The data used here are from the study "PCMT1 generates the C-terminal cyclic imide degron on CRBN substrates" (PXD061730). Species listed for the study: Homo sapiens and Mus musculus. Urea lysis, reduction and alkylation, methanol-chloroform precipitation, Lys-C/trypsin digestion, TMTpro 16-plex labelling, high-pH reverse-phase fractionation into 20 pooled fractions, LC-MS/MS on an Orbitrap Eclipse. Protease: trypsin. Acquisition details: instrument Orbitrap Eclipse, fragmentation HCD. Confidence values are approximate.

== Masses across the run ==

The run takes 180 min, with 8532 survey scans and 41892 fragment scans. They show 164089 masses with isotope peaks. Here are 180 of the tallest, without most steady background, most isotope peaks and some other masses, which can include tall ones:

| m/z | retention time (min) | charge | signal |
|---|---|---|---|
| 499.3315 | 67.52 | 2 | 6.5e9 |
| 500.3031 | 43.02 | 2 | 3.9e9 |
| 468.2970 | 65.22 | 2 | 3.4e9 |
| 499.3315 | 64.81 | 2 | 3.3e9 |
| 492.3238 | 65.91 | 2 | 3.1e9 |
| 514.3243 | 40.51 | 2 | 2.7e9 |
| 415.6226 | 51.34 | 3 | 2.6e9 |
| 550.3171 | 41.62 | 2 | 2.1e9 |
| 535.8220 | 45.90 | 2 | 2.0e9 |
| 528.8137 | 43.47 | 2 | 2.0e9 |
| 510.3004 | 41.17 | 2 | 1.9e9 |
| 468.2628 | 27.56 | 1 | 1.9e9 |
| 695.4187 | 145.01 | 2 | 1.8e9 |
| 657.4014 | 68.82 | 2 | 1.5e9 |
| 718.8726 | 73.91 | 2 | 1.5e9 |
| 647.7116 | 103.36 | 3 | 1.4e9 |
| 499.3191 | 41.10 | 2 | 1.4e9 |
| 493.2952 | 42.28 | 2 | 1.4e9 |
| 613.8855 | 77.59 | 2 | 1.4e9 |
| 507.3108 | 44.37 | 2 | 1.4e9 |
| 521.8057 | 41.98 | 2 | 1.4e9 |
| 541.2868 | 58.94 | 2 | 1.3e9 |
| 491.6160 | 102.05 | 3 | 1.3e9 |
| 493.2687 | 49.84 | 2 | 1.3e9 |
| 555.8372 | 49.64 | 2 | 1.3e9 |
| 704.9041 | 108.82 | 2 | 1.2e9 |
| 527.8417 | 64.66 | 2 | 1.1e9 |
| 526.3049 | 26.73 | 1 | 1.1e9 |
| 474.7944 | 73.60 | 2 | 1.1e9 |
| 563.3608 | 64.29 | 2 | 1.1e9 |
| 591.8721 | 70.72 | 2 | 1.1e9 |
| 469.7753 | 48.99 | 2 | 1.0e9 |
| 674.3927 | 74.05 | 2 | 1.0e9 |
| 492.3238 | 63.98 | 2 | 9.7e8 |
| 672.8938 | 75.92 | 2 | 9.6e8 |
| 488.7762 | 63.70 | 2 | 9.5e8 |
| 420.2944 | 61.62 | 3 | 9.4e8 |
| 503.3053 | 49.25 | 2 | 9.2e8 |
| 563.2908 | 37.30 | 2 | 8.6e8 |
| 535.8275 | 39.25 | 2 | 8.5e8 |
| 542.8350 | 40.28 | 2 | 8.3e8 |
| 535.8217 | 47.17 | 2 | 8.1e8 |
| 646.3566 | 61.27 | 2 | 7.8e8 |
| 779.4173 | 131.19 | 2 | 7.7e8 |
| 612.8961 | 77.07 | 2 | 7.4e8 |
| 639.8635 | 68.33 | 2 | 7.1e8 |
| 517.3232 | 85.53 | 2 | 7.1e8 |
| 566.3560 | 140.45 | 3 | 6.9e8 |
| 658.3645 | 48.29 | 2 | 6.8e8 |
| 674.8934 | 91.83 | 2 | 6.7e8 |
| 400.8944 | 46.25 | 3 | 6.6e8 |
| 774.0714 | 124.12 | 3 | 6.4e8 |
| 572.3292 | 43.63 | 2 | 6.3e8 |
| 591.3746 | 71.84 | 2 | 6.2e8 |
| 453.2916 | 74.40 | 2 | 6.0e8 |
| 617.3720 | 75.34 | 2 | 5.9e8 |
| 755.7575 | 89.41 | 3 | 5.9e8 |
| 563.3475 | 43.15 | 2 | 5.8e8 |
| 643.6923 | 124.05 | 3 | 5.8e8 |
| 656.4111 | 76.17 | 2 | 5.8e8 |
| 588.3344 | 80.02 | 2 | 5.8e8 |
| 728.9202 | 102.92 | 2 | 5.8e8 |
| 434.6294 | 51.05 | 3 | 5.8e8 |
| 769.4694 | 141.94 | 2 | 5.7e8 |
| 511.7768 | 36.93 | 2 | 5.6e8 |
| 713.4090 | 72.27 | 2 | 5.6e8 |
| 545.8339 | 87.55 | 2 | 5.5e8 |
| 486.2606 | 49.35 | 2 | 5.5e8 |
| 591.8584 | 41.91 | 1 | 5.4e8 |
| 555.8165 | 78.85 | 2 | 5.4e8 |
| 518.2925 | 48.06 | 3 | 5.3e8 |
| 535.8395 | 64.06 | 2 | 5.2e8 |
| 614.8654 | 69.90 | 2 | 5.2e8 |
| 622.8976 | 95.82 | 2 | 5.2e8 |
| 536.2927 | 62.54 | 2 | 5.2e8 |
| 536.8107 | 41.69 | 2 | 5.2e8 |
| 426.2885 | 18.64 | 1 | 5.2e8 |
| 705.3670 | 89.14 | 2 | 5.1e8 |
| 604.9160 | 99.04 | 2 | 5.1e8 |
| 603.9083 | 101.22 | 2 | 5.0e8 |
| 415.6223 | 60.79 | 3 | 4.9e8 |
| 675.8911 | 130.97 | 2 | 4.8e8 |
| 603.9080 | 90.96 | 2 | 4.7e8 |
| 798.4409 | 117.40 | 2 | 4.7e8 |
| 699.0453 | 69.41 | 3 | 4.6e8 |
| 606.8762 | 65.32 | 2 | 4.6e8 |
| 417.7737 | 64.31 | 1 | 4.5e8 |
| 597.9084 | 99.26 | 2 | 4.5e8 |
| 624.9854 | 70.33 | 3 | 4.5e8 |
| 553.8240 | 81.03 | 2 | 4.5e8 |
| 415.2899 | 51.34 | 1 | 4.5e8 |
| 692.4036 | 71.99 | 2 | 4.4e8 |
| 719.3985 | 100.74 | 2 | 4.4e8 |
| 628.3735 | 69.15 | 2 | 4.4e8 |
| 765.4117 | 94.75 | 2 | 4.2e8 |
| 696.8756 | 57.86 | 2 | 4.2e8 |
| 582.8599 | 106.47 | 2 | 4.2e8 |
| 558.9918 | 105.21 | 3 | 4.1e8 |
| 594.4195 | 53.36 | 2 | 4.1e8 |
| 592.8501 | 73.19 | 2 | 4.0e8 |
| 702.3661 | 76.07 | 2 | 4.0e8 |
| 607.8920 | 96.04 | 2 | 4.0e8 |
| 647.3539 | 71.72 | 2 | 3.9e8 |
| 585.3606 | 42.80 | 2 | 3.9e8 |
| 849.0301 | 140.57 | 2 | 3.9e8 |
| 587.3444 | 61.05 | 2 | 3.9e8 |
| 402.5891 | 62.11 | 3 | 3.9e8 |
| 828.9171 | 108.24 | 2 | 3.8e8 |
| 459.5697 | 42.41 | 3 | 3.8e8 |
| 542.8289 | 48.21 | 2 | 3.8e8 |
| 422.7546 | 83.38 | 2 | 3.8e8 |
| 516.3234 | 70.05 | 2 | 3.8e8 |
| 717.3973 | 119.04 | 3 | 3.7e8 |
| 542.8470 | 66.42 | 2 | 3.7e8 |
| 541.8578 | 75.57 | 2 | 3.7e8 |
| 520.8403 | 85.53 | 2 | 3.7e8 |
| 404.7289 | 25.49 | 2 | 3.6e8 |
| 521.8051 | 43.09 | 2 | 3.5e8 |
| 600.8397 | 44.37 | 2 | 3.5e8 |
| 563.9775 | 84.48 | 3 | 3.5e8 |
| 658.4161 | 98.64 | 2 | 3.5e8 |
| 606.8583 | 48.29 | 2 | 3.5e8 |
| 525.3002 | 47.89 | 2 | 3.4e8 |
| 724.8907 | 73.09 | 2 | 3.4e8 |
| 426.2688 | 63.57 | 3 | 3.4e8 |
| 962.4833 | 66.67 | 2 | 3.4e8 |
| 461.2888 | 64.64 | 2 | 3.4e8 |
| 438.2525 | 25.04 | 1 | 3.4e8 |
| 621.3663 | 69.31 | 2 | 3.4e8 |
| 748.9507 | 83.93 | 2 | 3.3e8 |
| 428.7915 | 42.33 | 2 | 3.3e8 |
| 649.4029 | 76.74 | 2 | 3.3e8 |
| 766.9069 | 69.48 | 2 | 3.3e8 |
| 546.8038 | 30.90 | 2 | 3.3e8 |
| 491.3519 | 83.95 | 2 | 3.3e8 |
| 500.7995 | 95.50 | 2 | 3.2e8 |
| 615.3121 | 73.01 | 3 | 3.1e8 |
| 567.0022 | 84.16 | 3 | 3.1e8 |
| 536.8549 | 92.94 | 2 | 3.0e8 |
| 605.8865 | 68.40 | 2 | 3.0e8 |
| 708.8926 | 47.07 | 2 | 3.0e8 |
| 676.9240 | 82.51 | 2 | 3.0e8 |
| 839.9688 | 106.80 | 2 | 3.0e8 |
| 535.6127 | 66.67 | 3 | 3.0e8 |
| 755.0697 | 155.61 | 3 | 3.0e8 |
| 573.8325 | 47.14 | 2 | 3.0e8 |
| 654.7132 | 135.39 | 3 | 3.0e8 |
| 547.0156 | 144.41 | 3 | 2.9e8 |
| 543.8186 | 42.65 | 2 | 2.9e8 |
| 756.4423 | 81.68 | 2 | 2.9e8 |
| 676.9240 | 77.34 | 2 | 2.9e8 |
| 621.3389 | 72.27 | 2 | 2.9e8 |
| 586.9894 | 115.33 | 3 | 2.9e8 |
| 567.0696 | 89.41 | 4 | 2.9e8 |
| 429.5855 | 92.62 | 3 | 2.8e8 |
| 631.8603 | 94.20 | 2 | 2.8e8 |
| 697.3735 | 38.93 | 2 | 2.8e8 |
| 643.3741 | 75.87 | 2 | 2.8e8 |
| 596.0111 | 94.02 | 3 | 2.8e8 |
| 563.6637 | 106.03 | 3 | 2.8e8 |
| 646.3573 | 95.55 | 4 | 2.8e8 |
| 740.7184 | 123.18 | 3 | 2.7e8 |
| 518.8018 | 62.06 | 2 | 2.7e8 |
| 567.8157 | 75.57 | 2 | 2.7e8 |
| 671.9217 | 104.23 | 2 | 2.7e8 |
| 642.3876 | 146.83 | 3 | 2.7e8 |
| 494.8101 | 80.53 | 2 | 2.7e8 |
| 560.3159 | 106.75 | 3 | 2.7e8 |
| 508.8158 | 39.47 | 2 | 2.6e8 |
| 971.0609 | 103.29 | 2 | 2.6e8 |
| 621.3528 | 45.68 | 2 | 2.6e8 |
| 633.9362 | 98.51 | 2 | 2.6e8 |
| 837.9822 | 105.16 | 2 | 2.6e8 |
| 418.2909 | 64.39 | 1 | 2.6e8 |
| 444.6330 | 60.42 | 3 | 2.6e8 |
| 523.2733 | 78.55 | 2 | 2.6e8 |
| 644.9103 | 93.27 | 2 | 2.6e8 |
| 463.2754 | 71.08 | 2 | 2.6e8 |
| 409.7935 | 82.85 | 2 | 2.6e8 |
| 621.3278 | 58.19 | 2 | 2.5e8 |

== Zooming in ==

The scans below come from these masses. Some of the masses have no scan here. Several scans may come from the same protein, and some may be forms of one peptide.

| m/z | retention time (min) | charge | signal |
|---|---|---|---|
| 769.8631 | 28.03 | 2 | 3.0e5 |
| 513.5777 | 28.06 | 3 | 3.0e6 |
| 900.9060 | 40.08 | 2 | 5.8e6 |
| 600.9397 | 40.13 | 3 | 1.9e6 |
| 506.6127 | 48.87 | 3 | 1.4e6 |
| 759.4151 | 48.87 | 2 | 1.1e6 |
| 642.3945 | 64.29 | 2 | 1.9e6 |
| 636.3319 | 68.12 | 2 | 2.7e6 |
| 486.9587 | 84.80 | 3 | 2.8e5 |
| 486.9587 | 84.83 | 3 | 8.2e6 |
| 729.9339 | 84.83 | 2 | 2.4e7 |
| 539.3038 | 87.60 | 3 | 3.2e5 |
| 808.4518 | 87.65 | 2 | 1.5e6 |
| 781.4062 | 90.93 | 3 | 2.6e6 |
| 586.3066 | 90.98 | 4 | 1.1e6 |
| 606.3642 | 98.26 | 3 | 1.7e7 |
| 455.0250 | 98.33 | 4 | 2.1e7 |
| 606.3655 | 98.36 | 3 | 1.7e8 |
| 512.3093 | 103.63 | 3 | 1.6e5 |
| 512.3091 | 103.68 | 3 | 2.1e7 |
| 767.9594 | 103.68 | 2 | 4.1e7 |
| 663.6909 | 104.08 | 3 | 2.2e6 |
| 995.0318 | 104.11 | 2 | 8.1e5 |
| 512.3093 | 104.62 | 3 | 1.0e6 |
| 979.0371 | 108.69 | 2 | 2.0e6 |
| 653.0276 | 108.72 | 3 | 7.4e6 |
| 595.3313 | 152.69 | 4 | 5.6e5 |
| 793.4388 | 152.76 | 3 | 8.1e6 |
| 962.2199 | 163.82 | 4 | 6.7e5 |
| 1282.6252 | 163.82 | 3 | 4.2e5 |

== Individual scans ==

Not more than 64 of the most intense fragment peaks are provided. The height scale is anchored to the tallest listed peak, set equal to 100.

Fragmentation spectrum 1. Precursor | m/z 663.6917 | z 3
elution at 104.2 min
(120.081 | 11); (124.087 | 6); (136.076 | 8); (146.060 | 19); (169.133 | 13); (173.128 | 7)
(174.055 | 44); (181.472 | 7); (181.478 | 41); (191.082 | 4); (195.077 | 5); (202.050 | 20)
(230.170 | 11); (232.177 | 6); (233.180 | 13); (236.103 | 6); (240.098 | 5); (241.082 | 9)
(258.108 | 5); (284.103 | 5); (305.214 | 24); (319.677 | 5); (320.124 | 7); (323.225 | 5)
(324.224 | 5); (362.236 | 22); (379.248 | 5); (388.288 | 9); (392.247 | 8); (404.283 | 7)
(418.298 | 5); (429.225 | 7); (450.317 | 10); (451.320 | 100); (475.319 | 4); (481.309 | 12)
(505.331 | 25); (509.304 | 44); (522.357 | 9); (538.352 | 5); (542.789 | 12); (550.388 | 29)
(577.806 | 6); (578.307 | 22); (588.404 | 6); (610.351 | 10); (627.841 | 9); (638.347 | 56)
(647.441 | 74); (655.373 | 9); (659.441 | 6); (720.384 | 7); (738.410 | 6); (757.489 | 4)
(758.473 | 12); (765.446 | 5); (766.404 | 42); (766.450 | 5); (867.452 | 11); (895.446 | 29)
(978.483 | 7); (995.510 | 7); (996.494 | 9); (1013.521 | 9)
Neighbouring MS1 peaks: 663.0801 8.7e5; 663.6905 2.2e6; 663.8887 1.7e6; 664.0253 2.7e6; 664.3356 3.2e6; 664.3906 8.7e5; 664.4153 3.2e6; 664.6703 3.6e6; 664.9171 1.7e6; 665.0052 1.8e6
Possible peptides:
1) [TMTpro]-GFEQETW[Dioxidation]QPVK[TMTpro] (prob. 0.90)
Fragment assignments: [(451.320, "y1"), (550.388, "y2"), (647.441, "y3"), (324.224, "y3^2+"), (362.236, "b1"), (509.304, "b2"), (638.347, "b3"), (766.404, "b4"), (895.446, "b5"), (996.494, "b6"), (757.489, "y4-H2O"), (758.473, "y4-NH3"), (978.483, "b6-H2O"), (481.309, "a2"), (610.351, "a3"), (738.410, "a4"), (867.452, "a5"), (240.098, "int EQ-H2O"), (258.108, "int EQ"), (320.124, "int TW[Dioxidation]"), (120.081, "immonium F"), (305.214, "tag ion")]

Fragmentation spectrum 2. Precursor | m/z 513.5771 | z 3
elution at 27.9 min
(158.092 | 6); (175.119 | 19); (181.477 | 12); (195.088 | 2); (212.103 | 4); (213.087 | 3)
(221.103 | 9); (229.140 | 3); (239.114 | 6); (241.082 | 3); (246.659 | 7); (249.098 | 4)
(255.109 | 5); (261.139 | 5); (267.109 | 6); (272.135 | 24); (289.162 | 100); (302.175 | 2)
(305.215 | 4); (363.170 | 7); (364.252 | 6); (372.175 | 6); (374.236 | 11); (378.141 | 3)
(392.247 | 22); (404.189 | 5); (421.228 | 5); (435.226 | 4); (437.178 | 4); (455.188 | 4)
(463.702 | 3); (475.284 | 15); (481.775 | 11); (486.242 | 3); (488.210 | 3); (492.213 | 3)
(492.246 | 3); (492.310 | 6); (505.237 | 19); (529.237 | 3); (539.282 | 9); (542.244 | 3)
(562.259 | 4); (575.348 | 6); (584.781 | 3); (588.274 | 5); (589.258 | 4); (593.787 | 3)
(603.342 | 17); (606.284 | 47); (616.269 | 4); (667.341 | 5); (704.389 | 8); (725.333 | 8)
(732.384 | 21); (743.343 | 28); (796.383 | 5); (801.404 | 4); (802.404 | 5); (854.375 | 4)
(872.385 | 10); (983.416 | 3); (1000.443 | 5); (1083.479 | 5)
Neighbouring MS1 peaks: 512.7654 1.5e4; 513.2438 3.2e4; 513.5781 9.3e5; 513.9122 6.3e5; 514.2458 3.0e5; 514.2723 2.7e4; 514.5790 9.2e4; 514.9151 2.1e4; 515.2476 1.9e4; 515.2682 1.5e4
Possible peptides:
1) [TMTpro]-SM[Oxidation]QEHTTDNR (prob. 0.99)
Fragment assignments: [(175.119, "y1"), (289.162, "y2"), (404.189, "y3"), (505.237, "y4"), (606.284, "y5"), (743.343, "y6"), (372.175, "y6^2+"), (872.385, "y7"), (1000.443, "y8"), (392.247, "b1"), (539.282, "b2"), (667.341, "b3"), (796.383, "b4"), (158.092, "y1-NH3"), (272.135, "y2-NH3"), (488.210, "y4-NH3"), (588.274, "y5-H2O"), (589.258, "y5-NH3"), (725.333, "y6-H2O"), (363.170, "y6-H2O^2+"), (854.375, "y7-H2O"), (983.416, "y8-NH3"), (492.213, "y8-NH3^2+"), (1083.479, "y9-CH4SO"), (475.284, "b2-CH4SO"), (603.342, "b3-CH4SO"), (732.384, "b4-CH4SO"), (364.252, "a1"), (492.246, "precursor-CH4SO^3+"), (221.103, "int HT-H2O"), (239.114, "int HT"), (249.098, "int EH-H2O"), (267.109, "int EH"), (455.188, "int HTTD"), (305.215, "tag ion")]

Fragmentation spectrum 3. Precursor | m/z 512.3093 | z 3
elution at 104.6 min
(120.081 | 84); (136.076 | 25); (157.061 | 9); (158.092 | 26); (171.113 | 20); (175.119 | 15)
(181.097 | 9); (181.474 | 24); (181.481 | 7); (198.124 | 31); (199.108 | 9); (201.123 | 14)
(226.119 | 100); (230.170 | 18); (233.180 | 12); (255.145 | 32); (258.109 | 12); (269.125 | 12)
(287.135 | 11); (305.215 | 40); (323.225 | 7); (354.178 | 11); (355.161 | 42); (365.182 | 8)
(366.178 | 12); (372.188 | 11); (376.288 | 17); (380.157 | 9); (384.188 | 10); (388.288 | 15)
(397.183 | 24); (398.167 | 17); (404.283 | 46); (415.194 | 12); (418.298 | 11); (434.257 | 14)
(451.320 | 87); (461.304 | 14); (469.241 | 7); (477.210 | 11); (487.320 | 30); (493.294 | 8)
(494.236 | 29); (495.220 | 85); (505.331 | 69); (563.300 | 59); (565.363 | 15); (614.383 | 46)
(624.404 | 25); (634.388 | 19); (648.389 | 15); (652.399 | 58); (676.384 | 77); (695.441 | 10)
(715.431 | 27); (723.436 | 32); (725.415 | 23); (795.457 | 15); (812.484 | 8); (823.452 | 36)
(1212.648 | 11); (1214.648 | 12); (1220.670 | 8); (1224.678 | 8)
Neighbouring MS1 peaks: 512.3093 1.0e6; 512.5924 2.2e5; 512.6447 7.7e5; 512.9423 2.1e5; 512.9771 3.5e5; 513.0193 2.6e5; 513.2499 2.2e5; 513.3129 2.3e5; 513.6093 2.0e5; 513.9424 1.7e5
Possible peptides:
1) [TMTpro]-VTFAPTYK[TMTpro] (prob. 0.99)
Fragment assignments: [(451.320, "y1"), (614.383, "y2"), (715.431, "y3"), (812.484, "y4"), (404.283, "b1"), (505.331, "b2"), (652.399, "b3"), (723.436, "b4"), (795.457, "y4-NH3"), (487.320, "b2-H2O"), (634.388, "b3-H2O"), (376.288, "a1"), (624.404, "a3"), (695.441, "a4"), (120.081, "immonium F"), (136.076, "immonium Y"), (305.215, "tag ion")]

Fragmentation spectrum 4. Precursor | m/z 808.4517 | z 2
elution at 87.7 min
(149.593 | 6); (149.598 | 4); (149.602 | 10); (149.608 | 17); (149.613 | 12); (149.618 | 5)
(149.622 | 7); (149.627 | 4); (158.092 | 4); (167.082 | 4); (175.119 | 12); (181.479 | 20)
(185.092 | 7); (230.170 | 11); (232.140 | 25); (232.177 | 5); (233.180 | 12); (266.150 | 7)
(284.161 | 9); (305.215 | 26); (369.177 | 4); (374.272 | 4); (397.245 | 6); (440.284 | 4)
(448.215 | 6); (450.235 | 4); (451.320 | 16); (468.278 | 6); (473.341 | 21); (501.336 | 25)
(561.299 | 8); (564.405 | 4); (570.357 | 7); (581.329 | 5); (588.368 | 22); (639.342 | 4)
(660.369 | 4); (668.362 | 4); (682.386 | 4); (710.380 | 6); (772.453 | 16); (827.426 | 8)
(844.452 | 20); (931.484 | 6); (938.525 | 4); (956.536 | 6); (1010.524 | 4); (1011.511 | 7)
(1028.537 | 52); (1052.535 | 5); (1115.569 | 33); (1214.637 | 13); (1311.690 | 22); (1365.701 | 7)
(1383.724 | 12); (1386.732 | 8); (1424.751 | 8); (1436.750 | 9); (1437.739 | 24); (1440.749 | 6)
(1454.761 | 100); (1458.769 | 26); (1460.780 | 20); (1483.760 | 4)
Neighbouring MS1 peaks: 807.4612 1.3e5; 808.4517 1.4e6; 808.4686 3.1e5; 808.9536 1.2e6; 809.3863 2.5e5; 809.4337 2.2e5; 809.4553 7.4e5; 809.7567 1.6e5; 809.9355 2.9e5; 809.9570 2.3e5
Possible peptides:
1) [TMTpro]-PVSPSPSVLSEGR (prob. 0.99)
Fragment assignments: [(175.119, "y1"), (232.140, "y2"), (448.215, "y4"), (561.299, "y5"), (660.369, "y6"), (844.452, "y8"), (931.484, "y9"), (1028.537, "y10"), (1115.569, "y11"), (1214.637, "y12"), (501.336, "b2"), (588.368, "b3"), (772.453, "b5"), (956.536, "b7"), (158.092, "y1-NH3"), (827.426, "y8-NH3"), (1010.524, "y10-H2O"), (1011.511, "y10-NH3"), (570.357, "b3-H2O"), (938.525, "b7-H2O"), (374.272, "a1"), (473.341, "a2"), (266.150, "int VSP-H2O"), (284.161, "int VSP"), (369.177, "int SPSP"), (397.245, "int PSVL"), (581.329, "int PSPSVL"), (305.215, "tag ion")]

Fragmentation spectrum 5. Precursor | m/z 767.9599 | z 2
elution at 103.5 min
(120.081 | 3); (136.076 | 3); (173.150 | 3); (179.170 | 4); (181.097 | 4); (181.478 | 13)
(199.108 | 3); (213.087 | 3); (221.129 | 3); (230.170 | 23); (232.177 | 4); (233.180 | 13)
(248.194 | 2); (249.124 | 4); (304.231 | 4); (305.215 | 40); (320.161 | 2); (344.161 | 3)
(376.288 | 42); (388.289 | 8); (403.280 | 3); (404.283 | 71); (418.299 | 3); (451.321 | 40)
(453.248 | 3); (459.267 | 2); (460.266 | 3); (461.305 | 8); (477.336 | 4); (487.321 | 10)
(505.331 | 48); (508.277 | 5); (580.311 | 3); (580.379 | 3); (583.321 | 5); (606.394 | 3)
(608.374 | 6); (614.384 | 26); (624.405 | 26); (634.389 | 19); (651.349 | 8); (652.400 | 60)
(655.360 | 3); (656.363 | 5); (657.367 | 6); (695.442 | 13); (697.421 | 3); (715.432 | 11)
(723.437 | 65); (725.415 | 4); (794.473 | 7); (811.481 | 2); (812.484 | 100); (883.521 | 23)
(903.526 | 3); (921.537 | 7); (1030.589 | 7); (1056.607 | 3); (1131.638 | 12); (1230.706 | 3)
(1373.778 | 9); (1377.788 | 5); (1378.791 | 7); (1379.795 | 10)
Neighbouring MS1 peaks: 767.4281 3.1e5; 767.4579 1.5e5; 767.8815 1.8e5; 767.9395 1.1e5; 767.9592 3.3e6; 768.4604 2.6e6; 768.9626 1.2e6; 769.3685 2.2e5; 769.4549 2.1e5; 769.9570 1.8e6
Same neutral mass as scan 3, in a different charge state. Shared peaks include that scan's b1, b2, b3, b4, y1, y2, y3 and y4.
Possible peptides:
1) [TMTpro]-VTFAPTYK[TMTpro] (prob. 0.99)
Fragment assignments: [(451.321, "y1"), (614.384, "y2"), (715.432, "y3"), (812.484, "y4"), (883.521, "y5"), (1030.589, "y6"), (1131.638, "y7"), (404.283, "b1"), (505.331, "b2"), (652.400, "b3"), (723.437, "b4"), (921.537, "b6"), (697.421, "y3-H2O"), (794.473, "y4-H2O"), (487.321, "b2-H2O"), (634.389, "b3-H2O"), (903.526, "b6-H2O"), (376.288, "a1"), (477.336, "a2"), (624.405, "a3"), (695.442, "a4"), (181.097, "int PT-H2O"), (199.108, "int PT"), (221.129, "int TF-CO"), (249.124, "int TF"), (320.161, "int TFA"), (120.081, "immonium F"), (136.076, "immonium Y"), (305.215, "tag ion")]

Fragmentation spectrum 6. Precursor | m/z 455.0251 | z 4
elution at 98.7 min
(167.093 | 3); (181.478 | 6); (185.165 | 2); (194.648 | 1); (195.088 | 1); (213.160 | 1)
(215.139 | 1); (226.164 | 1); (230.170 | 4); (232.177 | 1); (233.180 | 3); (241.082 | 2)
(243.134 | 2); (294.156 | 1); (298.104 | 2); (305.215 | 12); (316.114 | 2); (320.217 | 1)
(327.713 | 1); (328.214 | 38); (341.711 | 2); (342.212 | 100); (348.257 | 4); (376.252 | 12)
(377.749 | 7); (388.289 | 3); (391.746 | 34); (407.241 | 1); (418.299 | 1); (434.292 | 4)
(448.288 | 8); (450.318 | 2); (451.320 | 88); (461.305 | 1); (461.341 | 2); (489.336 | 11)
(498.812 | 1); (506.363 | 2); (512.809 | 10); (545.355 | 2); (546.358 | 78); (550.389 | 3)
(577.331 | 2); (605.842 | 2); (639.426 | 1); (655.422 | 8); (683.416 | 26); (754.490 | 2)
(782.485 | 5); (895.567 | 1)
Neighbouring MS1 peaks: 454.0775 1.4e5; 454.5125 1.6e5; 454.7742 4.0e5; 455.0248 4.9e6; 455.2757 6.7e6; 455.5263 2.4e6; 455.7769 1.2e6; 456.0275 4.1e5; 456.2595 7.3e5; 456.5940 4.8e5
Possible peptides:
1) [TMTpro]-AIGHVIEEGGVK[TMTpro] (prob. 0.99)
Fragment assignments: [(451.320, "y1"), (226.164, "y1^2+"), (550.389, "y2"), (376.252, "b1"), (489.336, "b2"), (546.358, "b3"), (683.416, "b4"), (342.212, "b4^2+"), (782.485, "b5"), (391.746, "b5^2+"), (895.567, "b6"), (448.288, "b6^2+"), (512.809, "b7^2+"), (577.331, "b8^2+"), (605.842, "b9^2+"), (434.292, "y1-NH3"), (348.257, "a1"), (461.341, "a2"), (655.422, "a4"), (754.490, "a5"), (167.093, "int GH-CO"), (185.165, "int VI-CO"), (195.088, "int GH"), (213.160, "int VI"), (215.139, "int IE-CO"), (243.134, "int IE"), (294.156, "int GHV"), (298.104, "int EEG-H2O"), (316.114, "int EEG"), (407.241, "int IGHV"), (305.215, "tag ion")]

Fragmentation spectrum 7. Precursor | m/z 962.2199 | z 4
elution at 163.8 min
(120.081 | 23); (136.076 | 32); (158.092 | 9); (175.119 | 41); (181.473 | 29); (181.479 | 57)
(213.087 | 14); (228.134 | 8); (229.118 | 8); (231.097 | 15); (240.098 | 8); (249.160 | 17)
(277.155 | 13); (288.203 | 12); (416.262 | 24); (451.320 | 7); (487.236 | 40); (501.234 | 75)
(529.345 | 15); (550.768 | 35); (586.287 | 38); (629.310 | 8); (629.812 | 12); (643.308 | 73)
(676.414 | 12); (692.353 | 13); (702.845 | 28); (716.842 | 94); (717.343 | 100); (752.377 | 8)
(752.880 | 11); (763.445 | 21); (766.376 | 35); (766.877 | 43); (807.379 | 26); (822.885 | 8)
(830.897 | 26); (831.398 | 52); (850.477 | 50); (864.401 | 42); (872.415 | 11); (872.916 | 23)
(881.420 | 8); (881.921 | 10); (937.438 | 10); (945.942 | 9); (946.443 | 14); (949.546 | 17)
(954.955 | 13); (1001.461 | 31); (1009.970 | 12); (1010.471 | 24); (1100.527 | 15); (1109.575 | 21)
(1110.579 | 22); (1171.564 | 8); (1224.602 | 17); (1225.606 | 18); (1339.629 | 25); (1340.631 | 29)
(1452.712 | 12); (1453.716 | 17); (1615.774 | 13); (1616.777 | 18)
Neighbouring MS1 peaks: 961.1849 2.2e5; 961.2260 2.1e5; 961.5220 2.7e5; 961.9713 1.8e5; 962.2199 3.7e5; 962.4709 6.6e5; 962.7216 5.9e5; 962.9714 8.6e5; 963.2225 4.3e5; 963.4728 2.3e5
Possible peptides:
1) [TMTpro]-GTNDDGHVANFVETEQVIYLDDC[Carbamidomethyl]VSSFIQIR (prob. 0.99)
Fragment assignments: [(175.119, "y1"), (288.203, "y2"), (416.262, "y3"), (529.345, "y4"), (676.414, "y5"), (763.445, "y6"), (850.477, "y7"), (949.546, "y8"), (1109.575, "y9"), (1224.602, "y10"), (1339.629, "y11"), (1452.712, "y12"), (1615.774, "y13"), (692.353, "b4"), (807.379, "b5"), (864.401, "b6"), (1001.461, "b7"), (501.234, "b7^2+"), (1100.527, "b8"), (550.768, "b8^2+"), (1171.564, "b9"), (586.287, "b9^2+"), (643.308, "b10^2+"), (716.842, "b11^2+"), (766.376, "b12^2+"), (830.897, "b13^2+"), (881.420, "b14^2+"), (945.942, "b15^2+"), (1009.970, "b16^2+"), (158.092, "y1-NH3"), (872.415, "b14-H2O^2+"), (872.916, "b14-NH3^2+"), (937.438, "b15-NH3^2+"), (213.087, "int ET-H2O"), (228.134, "int QV"), (229.118, "int VE"), (231.097, "int ET"), (249.160, "int IY-CO"), (277.155, "int IY"), (120.081, "immonium F"), (136.076, "immonium Y"), (717.343, "b11^2+ iso1"), (766.877, "b12^2+ iso1"), (831.398, "b13^2+ iso1"), (881.921, "b14^2+ iso1"), (946.443, "b15^2+ iso1"), (1010.471, "b16^2+ iso1"), (1110.579, "y9 iso1"), (1225.606, "y10 iso1"), (1340.631, "y11 iso1"), (1453.716, "y12 iso1"), (1616.777, "y13 iso1")]

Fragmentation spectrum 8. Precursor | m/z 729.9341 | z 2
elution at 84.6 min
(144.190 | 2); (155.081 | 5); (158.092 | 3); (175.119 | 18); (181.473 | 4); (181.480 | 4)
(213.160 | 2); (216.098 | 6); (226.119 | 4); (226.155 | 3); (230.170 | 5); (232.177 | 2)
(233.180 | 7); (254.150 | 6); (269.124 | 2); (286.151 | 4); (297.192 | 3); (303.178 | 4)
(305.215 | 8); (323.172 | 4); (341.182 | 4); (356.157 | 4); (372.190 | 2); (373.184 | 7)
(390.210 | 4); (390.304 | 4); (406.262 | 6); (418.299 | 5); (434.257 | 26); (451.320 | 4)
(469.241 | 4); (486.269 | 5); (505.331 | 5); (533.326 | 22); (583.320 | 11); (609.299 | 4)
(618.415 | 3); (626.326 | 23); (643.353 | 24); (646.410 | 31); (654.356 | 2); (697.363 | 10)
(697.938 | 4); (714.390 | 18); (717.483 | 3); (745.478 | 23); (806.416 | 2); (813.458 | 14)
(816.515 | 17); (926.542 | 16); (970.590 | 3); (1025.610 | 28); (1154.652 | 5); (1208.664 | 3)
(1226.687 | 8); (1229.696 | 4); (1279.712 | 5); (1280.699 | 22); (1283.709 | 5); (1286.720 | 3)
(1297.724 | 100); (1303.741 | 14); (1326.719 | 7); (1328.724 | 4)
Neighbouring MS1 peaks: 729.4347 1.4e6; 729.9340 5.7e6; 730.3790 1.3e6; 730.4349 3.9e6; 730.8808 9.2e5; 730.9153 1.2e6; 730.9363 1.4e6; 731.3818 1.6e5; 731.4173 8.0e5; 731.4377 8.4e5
Possible peptides:
1) [TMTpro]-EVLVAPGVSQR (prob. 0.99)
Fragment assignments: [(175.119, "y1"), (303.178, "y2"), (390.210, "y3"), (643.353, "y6"), (714.390, "y7"), (813.458, "y8"), (926.542, "y9"), (1025.610, "y10"), (434.257, "b1"), (533.326, "b2"), (646.410, "b3"), (745.478, "b4"), (816.515, "b5"), (970.590, "b7"), (158.092, "y1-NH3"), (286.151, "y2-NH3"), (373.184, "y3-NH3"), (626.326, "y6-NH3"), (697.363, "y7-NH3"), (406.262, "a1"), (505.331, "a2"), (618.415, "a3"), (717.483, "a4"), (155.081, "int PG"), (213.160, "int VL"), (216.098, "int SQ"), (226.119, "int APG"), (254.150, "int PGV"), (341.182, "int PGVS"), (372.190, "int GVSQ"), (469.241, "int PGVSQ"), (305.215, "tag ion")]

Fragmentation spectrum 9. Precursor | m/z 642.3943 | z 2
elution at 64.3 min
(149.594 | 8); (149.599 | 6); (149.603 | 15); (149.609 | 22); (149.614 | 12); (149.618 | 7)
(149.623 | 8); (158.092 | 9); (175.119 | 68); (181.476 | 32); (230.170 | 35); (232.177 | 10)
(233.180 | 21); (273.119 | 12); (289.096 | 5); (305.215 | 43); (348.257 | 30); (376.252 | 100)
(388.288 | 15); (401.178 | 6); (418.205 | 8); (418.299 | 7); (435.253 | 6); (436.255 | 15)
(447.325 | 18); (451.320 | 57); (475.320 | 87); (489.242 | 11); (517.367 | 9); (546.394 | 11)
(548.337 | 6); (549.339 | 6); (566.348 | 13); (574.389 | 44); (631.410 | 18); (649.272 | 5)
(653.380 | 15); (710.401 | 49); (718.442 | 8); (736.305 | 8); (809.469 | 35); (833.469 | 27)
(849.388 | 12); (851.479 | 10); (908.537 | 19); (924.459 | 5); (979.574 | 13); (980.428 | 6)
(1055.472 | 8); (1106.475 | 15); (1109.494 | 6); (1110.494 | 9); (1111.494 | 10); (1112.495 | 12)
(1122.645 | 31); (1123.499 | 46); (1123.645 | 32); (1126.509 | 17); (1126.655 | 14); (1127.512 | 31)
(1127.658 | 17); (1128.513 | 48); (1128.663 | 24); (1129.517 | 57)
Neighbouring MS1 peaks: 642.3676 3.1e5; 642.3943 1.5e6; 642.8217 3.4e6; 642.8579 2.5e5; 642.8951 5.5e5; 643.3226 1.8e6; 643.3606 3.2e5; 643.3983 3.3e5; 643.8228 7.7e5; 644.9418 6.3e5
Possible peptides:
1) [TMTpro]-AVVGSDK[TMTpro] (prob. 0.99)
Fragment assignments: [(451.320, "y1"), (566.348, "y2"), (653.380, "y3"), (710.401, "y4"), (809.469, "y5"), (908.537, "y6"), (376.252, "b1"), (475.320, "b2"), (574.389, "b3"), (631.410, "b4"), (718.442, "b5"), (833.469, "b6"), (548.337, "y2-H2O"), (348.257, "a1"), (447.325, "a2"), (546.394, "a3"), (305.215, "tag ion")]

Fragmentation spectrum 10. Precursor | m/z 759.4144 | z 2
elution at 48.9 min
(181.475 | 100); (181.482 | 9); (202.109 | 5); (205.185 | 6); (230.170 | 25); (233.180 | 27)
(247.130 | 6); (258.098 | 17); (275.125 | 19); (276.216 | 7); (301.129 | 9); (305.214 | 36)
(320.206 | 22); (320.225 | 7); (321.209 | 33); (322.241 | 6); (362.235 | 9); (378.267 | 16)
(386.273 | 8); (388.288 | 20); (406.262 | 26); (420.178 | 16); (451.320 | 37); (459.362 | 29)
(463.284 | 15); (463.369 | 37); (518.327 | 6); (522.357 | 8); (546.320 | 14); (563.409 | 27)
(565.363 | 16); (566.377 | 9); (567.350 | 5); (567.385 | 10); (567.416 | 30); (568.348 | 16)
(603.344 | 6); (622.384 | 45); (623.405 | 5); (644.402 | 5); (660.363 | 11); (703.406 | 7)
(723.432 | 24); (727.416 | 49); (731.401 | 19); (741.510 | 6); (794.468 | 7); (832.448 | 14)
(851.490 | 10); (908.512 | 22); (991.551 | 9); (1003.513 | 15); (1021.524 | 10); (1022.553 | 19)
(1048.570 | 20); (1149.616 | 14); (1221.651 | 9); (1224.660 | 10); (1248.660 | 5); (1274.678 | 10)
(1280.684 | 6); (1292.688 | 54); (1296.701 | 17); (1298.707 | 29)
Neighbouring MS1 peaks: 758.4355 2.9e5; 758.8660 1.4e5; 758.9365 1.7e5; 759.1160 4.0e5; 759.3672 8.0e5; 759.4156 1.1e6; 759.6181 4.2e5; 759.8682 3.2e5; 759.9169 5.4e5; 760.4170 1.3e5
Possible peptides:
1) [TMTpro]-TGM[Oxidation]GGATGNK[TMTpro] (prob. 0.99)
Fragment assignments: [(451.320, "y1"), (565.363, "y2"), (622.384, "y3"), (723.432, "y4"), (794.468, "y5"), (851.490, "y6"), (908.512, "y7"), (406.262, "b1"), (463.284, "b2"), (991.551, "y8-CH4SO"), (1048.570, "y9-CH4SO"), (546.320, "b3-CH4SO"), (603.344, "b4-CH4SO"), (660.363, "b5-CH4SO"), (731.401, "b6-CH4SO"), (832.448, "b7-CH4SO"), (1003.513, "b9-CH4SO"), (378.267, "a1"), (727.416, "precursor-CH4SO^2+"), (305.214, "tag ion")]

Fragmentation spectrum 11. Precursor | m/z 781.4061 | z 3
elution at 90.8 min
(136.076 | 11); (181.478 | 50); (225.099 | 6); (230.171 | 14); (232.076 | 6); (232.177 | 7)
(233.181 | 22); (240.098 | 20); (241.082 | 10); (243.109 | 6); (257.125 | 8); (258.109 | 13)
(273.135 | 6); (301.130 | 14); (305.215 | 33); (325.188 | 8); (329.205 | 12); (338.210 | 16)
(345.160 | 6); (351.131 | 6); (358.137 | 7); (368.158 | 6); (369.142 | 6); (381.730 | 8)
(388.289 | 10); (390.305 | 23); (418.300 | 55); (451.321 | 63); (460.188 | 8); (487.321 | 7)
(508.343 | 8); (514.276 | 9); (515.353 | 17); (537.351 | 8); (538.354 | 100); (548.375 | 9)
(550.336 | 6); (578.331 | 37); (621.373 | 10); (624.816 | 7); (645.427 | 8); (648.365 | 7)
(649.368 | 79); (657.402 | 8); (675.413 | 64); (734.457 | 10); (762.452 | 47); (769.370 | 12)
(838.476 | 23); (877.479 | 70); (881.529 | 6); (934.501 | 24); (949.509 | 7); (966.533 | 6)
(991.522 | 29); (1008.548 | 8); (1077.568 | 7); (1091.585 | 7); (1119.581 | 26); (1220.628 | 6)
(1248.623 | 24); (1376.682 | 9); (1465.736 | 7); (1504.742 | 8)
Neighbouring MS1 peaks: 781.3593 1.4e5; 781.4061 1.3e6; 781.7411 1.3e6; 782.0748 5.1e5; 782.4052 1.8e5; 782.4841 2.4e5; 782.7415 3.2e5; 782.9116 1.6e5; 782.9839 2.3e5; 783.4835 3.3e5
Possible peptides:
1) [TMTpro]-LC[Carbamidomethyl]ALDGGQEQQYHSK[TMTpro] (prob. 0.99)
Fragment assignments: [(451.321, "y1"), (538.354, "y2"), (675.413, "y3"), (338.210, "y3^2+"), (838.476, "y4"), (966.533, "y5"), (1465.736, "y10"), (418.300, "b1"), (578.331, "b2"), (649.368, "b3"), (762.452, "b4"), (877.479, "b5"), (934.501, "b6"), (991.522, "b7"), (1119.581, "b8"), (1248.623, "b9"), (1376.682, "b10"), (1504.742, "b11"), (657.402, "y3-H2O"), (329.205, "y3-H2O^2+"), (949.509, "y5-NH3"), (1077.568, "y6-NH3"), (390.305, "a1"), (550.336, "a2"), (621.373, "a3"), (734.457, "a4"), (1091.585, "a8"), (1220.628, "a9"), (225.099, "int HS"), (232.076, "int C[Carbamidomethyl]A"), (240.098, "int QE-H2O"), (243.109, "int GGQ"), (257.125, "int QQ"), (258.109, "int QE"), (273.135, "int YH-CO"), (301.130, "int YH"), (345.160, "int C[Carbamidomethyl]AL"), (358.137, "int DGGQ"), (460.188, "int C[Carbamidomethyl]ALD"), (136.076, "immonium Y"), (305.215, "tag ion")]

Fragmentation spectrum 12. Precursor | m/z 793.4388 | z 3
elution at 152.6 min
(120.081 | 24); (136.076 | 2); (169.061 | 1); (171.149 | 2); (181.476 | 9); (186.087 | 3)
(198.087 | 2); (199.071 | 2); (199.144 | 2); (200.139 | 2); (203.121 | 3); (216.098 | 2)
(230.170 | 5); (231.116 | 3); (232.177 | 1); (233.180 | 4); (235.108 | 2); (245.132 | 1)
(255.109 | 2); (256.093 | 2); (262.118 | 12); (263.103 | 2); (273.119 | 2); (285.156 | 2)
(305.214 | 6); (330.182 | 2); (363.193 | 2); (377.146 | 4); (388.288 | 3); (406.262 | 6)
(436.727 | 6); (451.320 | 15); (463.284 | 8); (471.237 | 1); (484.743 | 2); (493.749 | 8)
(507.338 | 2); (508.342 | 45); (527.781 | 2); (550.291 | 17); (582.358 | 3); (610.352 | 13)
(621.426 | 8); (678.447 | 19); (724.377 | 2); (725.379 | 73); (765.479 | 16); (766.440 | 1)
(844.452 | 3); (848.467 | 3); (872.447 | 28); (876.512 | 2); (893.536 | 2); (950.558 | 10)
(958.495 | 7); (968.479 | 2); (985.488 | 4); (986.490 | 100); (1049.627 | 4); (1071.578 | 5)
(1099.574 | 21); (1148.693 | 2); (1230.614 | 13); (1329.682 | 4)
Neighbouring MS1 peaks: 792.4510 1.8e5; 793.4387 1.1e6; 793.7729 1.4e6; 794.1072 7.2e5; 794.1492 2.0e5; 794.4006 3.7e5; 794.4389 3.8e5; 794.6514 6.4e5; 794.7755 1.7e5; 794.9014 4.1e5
Possible peptides:
1) [TMTpro]-TGFDFNIMVVGQSGLGK[TMTpro] (prob. 0.99)
Fragment assignments: [(451.320, "y1"), (508.342, "y2"), (621.426, "y3"), (678.447, "y4"), (765.479, "y5"), (893.536, "y6"), (950.558, "y7"), (1049.627, "y8"), (1148.693, "y9"), (406.262, "b1"), (463.284, "b2"), (610.352, "b3"), (725.379, "b4"), (872.447, "b5"), (986.490, "b6"), (1099.574, "b7"), (1230.614, "b8"), (1329.682, "b9"), (876.512, "y6-NH3"), (968.479, "b6-H2O"), (582.358, "a3"), (844.452, "a5"), (958.495, "a6"), (1071.578, "a7"), (171.149, "int VV-CO"), (186.087, "int GQ"), (198.087, "int QS-H2O"), (199.144, "int VV"), (203.121, "int MV-CO"), (216.098, "int QS"), (231.116, "int MV"), (235.108, "int FD-CO"), (245.132, "int IM"), (255.109, "int GQS-H2O"), (262.118, "int FN"), (263.103, "int FD"), (273.119, "int GQS"), (285.156, "int VGQ"), (330.182, "int MVV"), (377.146, "int DFN"), (120.081, "immonium F"), (305.214, "tag ion")]

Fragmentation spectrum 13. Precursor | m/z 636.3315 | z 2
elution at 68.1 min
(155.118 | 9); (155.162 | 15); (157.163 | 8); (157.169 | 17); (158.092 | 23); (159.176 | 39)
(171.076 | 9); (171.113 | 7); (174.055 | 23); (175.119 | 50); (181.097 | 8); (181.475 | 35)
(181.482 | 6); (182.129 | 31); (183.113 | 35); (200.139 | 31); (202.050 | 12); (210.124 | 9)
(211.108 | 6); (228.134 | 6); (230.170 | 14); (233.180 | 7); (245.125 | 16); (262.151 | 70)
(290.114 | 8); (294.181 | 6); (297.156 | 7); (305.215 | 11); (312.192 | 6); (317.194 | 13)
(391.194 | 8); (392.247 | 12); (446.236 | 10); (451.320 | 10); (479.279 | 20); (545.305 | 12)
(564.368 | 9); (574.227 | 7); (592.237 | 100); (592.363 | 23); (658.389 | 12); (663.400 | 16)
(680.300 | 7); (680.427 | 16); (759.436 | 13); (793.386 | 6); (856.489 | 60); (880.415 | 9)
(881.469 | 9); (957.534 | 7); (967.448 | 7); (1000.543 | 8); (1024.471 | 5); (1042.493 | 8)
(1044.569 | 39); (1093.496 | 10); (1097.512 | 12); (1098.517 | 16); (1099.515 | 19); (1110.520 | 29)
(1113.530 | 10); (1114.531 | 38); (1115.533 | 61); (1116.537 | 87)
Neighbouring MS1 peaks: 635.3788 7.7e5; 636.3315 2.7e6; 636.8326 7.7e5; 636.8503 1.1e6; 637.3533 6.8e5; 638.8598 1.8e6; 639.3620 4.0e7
Possible peptides:
1) [TMTpro]-SSLAW[Dioxidation]ESR (prob. 0.90)
Fragment assignments: [(175.119, "y1"), (262.151, "y2"), (391.194, "y3"), (680.300, "y5"), (793.386, "y6"), (880.415, "y7"), (392.247, "b1"), (479.279, "b2"), (592.363, "b3"), (663.400, "b4"), (881.469, "b5"), (158.092, "y1-NH3"), (245.125, "y2-NH3"), (592.237, "y4-NH3"), (564.368, "a3"), (305.215, "tag ion")]

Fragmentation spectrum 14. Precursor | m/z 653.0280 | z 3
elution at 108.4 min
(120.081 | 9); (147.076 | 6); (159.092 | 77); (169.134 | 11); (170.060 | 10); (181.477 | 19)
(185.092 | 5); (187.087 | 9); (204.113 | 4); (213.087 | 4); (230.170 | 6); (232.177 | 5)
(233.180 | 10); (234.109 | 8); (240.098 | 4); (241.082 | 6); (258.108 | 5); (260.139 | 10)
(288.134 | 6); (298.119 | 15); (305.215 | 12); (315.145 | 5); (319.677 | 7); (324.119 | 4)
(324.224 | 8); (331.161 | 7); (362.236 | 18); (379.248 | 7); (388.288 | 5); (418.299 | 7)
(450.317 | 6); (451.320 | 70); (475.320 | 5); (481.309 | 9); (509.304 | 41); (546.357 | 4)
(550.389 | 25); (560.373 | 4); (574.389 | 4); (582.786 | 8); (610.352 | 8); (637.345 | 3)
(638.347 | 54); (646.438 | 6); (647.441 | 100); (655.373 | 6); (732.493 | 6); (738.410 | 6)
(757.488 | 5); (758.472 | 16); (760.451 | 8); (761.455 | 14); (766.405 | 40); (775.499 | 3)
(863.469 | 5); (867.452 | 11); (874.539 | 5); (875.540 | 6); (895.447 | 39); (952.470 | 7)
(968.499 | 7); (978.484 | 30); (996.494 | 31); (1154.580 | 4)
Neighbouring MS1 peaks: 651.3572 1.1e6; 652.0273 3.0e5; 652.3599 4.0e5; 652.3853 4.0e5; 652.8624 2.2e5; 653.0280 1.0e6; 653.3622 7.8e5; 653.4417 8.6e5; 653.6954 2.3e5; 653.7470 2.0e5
Compared with scan 1, the neutral mass is about 31.99 Da lighter. Recurring here: that scan's b3, b4, b5, b6, y1, y2, y3 and y3^2+.
Possible peptides:
1) [TMTpro]-GFEQETWQPVK[TMTpro] (prob. 0.99)
Fragment assignments: [(451.320, "y1"), (550.389, "y2"), (647.441, "y3"), (324.224, "y3^2+"), (775.499, "y4"), (362.236, "b1"), (509.304, "b2"), (638.347, "b3"), (766.405, "b4"), (895.447, "b5"), (996.494, "b6"), (757.488, "y4-H2O"), (758.472, "y4-NH3"), (978.484, "b6-H2O"), (481.309, "a2"), (610.352, "a3"), (738.410, "a4"), (867.452, "a5"), (968.499, "a6"), (240.098, "int EQ-H2O"), (258.108, "int EQ"), (260.139, "int TW-CO"), (288.134, "int TW"), (315.145, "int WQ"), (120.081, "immonium F"), (159.092, "immonium W"), (305.215, "tag ion")]

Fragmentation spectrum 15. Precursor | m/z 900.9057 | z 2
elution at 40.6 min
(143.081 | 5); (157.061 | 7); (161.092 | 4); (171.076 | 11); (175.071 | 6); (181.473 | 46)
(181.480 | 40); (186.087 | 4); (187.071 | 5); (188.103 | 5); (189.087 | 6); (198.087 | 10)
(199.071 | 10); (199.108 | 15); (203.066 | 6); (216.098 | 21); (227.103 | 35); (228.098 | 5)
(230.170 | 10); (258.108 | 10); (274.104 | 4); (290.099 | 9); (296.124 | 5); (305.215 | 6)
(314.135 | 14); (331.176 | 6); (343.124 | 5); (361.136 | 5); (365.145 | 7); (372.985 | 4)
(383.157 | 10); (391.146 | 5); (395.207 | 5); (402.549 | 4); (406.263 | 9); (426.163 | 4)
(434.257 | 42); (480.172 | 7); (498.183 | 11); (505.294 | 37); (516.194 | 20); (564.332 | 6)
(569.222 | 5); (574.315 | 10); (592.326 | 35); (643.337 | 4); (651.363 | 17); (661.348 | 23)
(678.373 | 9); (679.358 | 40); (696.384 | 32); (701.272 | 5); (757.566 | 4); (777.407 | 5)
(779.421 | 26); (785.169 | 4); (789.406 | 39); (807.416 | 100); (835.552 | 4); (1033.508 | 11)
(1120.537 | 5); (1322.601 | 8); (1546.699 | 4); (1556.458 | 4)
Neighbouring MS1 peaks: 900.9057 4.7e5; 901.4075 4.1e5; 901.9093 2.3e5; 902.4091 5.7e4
Possible peptides:
1) [TMTpro]-EASSQPESSDANTSS (prob. 0.99)
Fragment assignments: [(434.257, "b1"), (505.294, "b2"), (592.326, "b3"), (679.358, "b4"), (807.416, "b5"), (1033.508, "b7"), (1120.537, "b8"), (1322.601, "b10"), (175.071, "y2-H2O"), (391.146, "y4-NH3"), (574.315, "b3-H2O"), (661.348, "b4-H2O"), (789.406, "b5-H2O"), (406.263, "a1"), (564.332, "a3"), (651.363, "a4"), (779.421, "a5"), (161.092, "int TS-CO"), (171.076, "int TS-H2O"), (186.087, "int AN"), (187.071, "int DA"), (188.103, "int SQ-CO"), (189.087, "int TS"), (198.087, "int SQ-H2O"), (199.108, "int PE-CO"), (203.066, "int SD"), (216.098, "int SQ"), (227.103, "int PE"), (274.104, "int SDA"), (290.099, "int SSD"), (296.124, "int PES-H2O"), (314.135, "int PES"), (361.136, "int SSDA"), (516.194, "int PESSD"), (305.215, "tag ion")]

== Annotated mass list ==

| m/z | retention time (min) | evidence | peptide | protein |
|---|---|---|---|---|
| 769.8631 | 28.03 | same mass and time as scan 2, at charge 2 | [TMTpro]-SM[Oxidation]QEHTTDNR | Synj1 |
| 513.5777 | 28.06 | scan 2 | [TMTpro]-SM[Oxidation]QEHTTDNR | Synj1 |
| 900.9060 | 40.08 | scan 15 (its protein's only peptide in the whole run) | [TMTpro]-EASSQPESSDANTSS | Pkig (rests on one peptide) |
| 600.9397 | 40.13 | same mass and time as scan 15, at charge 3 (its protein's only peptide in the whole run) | [TMTpro]-EASSQPESSDANTSS | Pkig (rests on one peptide) |
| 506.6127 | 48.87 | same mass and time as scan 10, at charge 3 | [TMTpro]-TGM[Oxidation]GGATGNK[TMTpro] | Synj1 |
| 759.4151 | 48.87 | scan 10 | [TMTpro]-TGM[Oxidation]GGATGNK[TMTpro] | Synj1 |
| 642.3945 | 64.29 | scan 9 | [TMTpro]-AVVGSDK[TMTpro] | Septin3 |
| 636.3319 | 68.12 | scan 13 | [TMTpro]-SSLAW[Dioxidation]ESR | Cspg5 |
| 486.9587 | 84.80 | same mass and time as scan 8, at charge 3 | [TMTpro]-EVLVAPGVSQR | Cadps2 |
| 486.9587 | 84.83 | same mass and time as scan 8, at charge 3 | [TMTpro]-EVLVAPGVSQR | Cadps2 |
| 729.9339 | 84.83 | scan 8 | [TMTpro]-EVLVAPGVSQR | Cadps2 |
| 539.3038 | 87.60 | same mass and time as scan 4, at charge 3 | [TMTpro]-PVSPSPSVLSEGR | Cadps2 |
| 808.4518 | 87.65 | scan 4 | [TMTpro]-PVSPSPSVLSEGR | Cadps2 |
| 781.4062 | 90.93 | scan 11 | [TMTpro]-LC[Carbamidomethyl]ALDGGQEQQYHSK[TMTpro] | Cadps2 |
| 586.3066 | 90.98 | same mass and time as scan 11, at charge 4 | [TMTpro]-LC[Carbamidomethyl]ALDGGQEQQYHSK[TMTpro] | Cadps2 |
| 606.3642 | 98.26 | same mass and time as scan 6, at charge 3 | [TMTpro]-AIGHVIEEGGVK[TMTpro] | Septin3 |
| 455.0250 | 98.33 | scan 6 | [TMTpro]-AIGHVIEEGGVK[TMTpro] | Septin3 |
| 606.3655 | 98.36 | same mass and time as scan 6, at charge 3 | [TMTpro]-AIGHVIEEGGVK[TMTpro] | Septin3 |
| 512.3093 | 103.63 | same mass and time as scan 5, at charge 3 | [TMTpro]-VTFAPTYK[TMTpro] | Synj1 |
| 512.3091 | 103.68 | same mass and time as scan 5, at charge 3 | [TMTpro]-VTFAPTYK[TMTpro] | Synj1 |
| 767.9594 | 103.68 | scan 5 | [TMTpro]-VTFAPTYK[TMTpro] | Synj1 |
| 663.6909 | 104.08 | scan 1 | [TMTpro]-GFEQETW[Dioxidation]QPVK[TMTpro] | Cadps2 |
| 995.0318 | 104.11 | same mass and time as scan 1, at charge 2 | [TMTpro]-GFEQETW[Dioxidation]QPVK[TMTpro] | Cadps2 |
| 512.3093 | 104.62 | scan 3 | [TMTpro]-VTFAPTYK[TMTpro] | Synj1 |
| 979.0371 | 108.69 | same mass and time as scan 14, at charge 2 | [TMTpro]-GFEQETWQPVK[TMTpro] | Cadps2 |
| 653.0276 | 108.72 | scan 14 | [TMTpro]-GFEQETWQPVK[TMTpro] | Cadps2 |
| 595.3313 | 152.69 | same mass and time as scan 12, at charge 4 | [TMTpro]-TGFDFNIMVVGQSGLGK[TMTpro] | Septin3 |
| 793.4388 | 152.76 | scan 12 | [TMTpro]-TGFDFNIMVVGQSGLGK[TMTpro] | Septin3 |
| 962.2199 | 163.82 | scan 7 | [TMTpro]-GTNDDGHVANFVETEQVIYLDDC[Carbamidomethyl]VSSFIQIR | Synj1 |
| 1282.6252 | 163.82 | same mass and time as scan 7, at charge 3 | [TMTpro]-GTNDDGHVANFVETEQVIYLDDC[Carbamidomethyl]VSSFIQIR | Synj1 |

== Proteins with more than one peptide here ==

- Scans 1, 4, 8, 11 and 14: 4 peptides of Calcium-dependent secretion activator 2 (Cadps2, Q8BYR5). These scans cover residues 21-31, 59-71, 954-964 and 1097-1111 of its 1297 residues.
- Scans 2, 3, 5, 7 and 10: 4 peptides of Synaptojanin-1 (Synj1, Q8CHC4). These scans cover residues 148-157, 220-250, 660-669 and 778-785 of its 1574 residues.
- Scans 6, 9 and 12: 3 peptides of Neuronal-specific septin-3 (Septin3, Q9Z1S5). These scans cover residues 58-74, 107-118 and 262-268 of its 350 residues.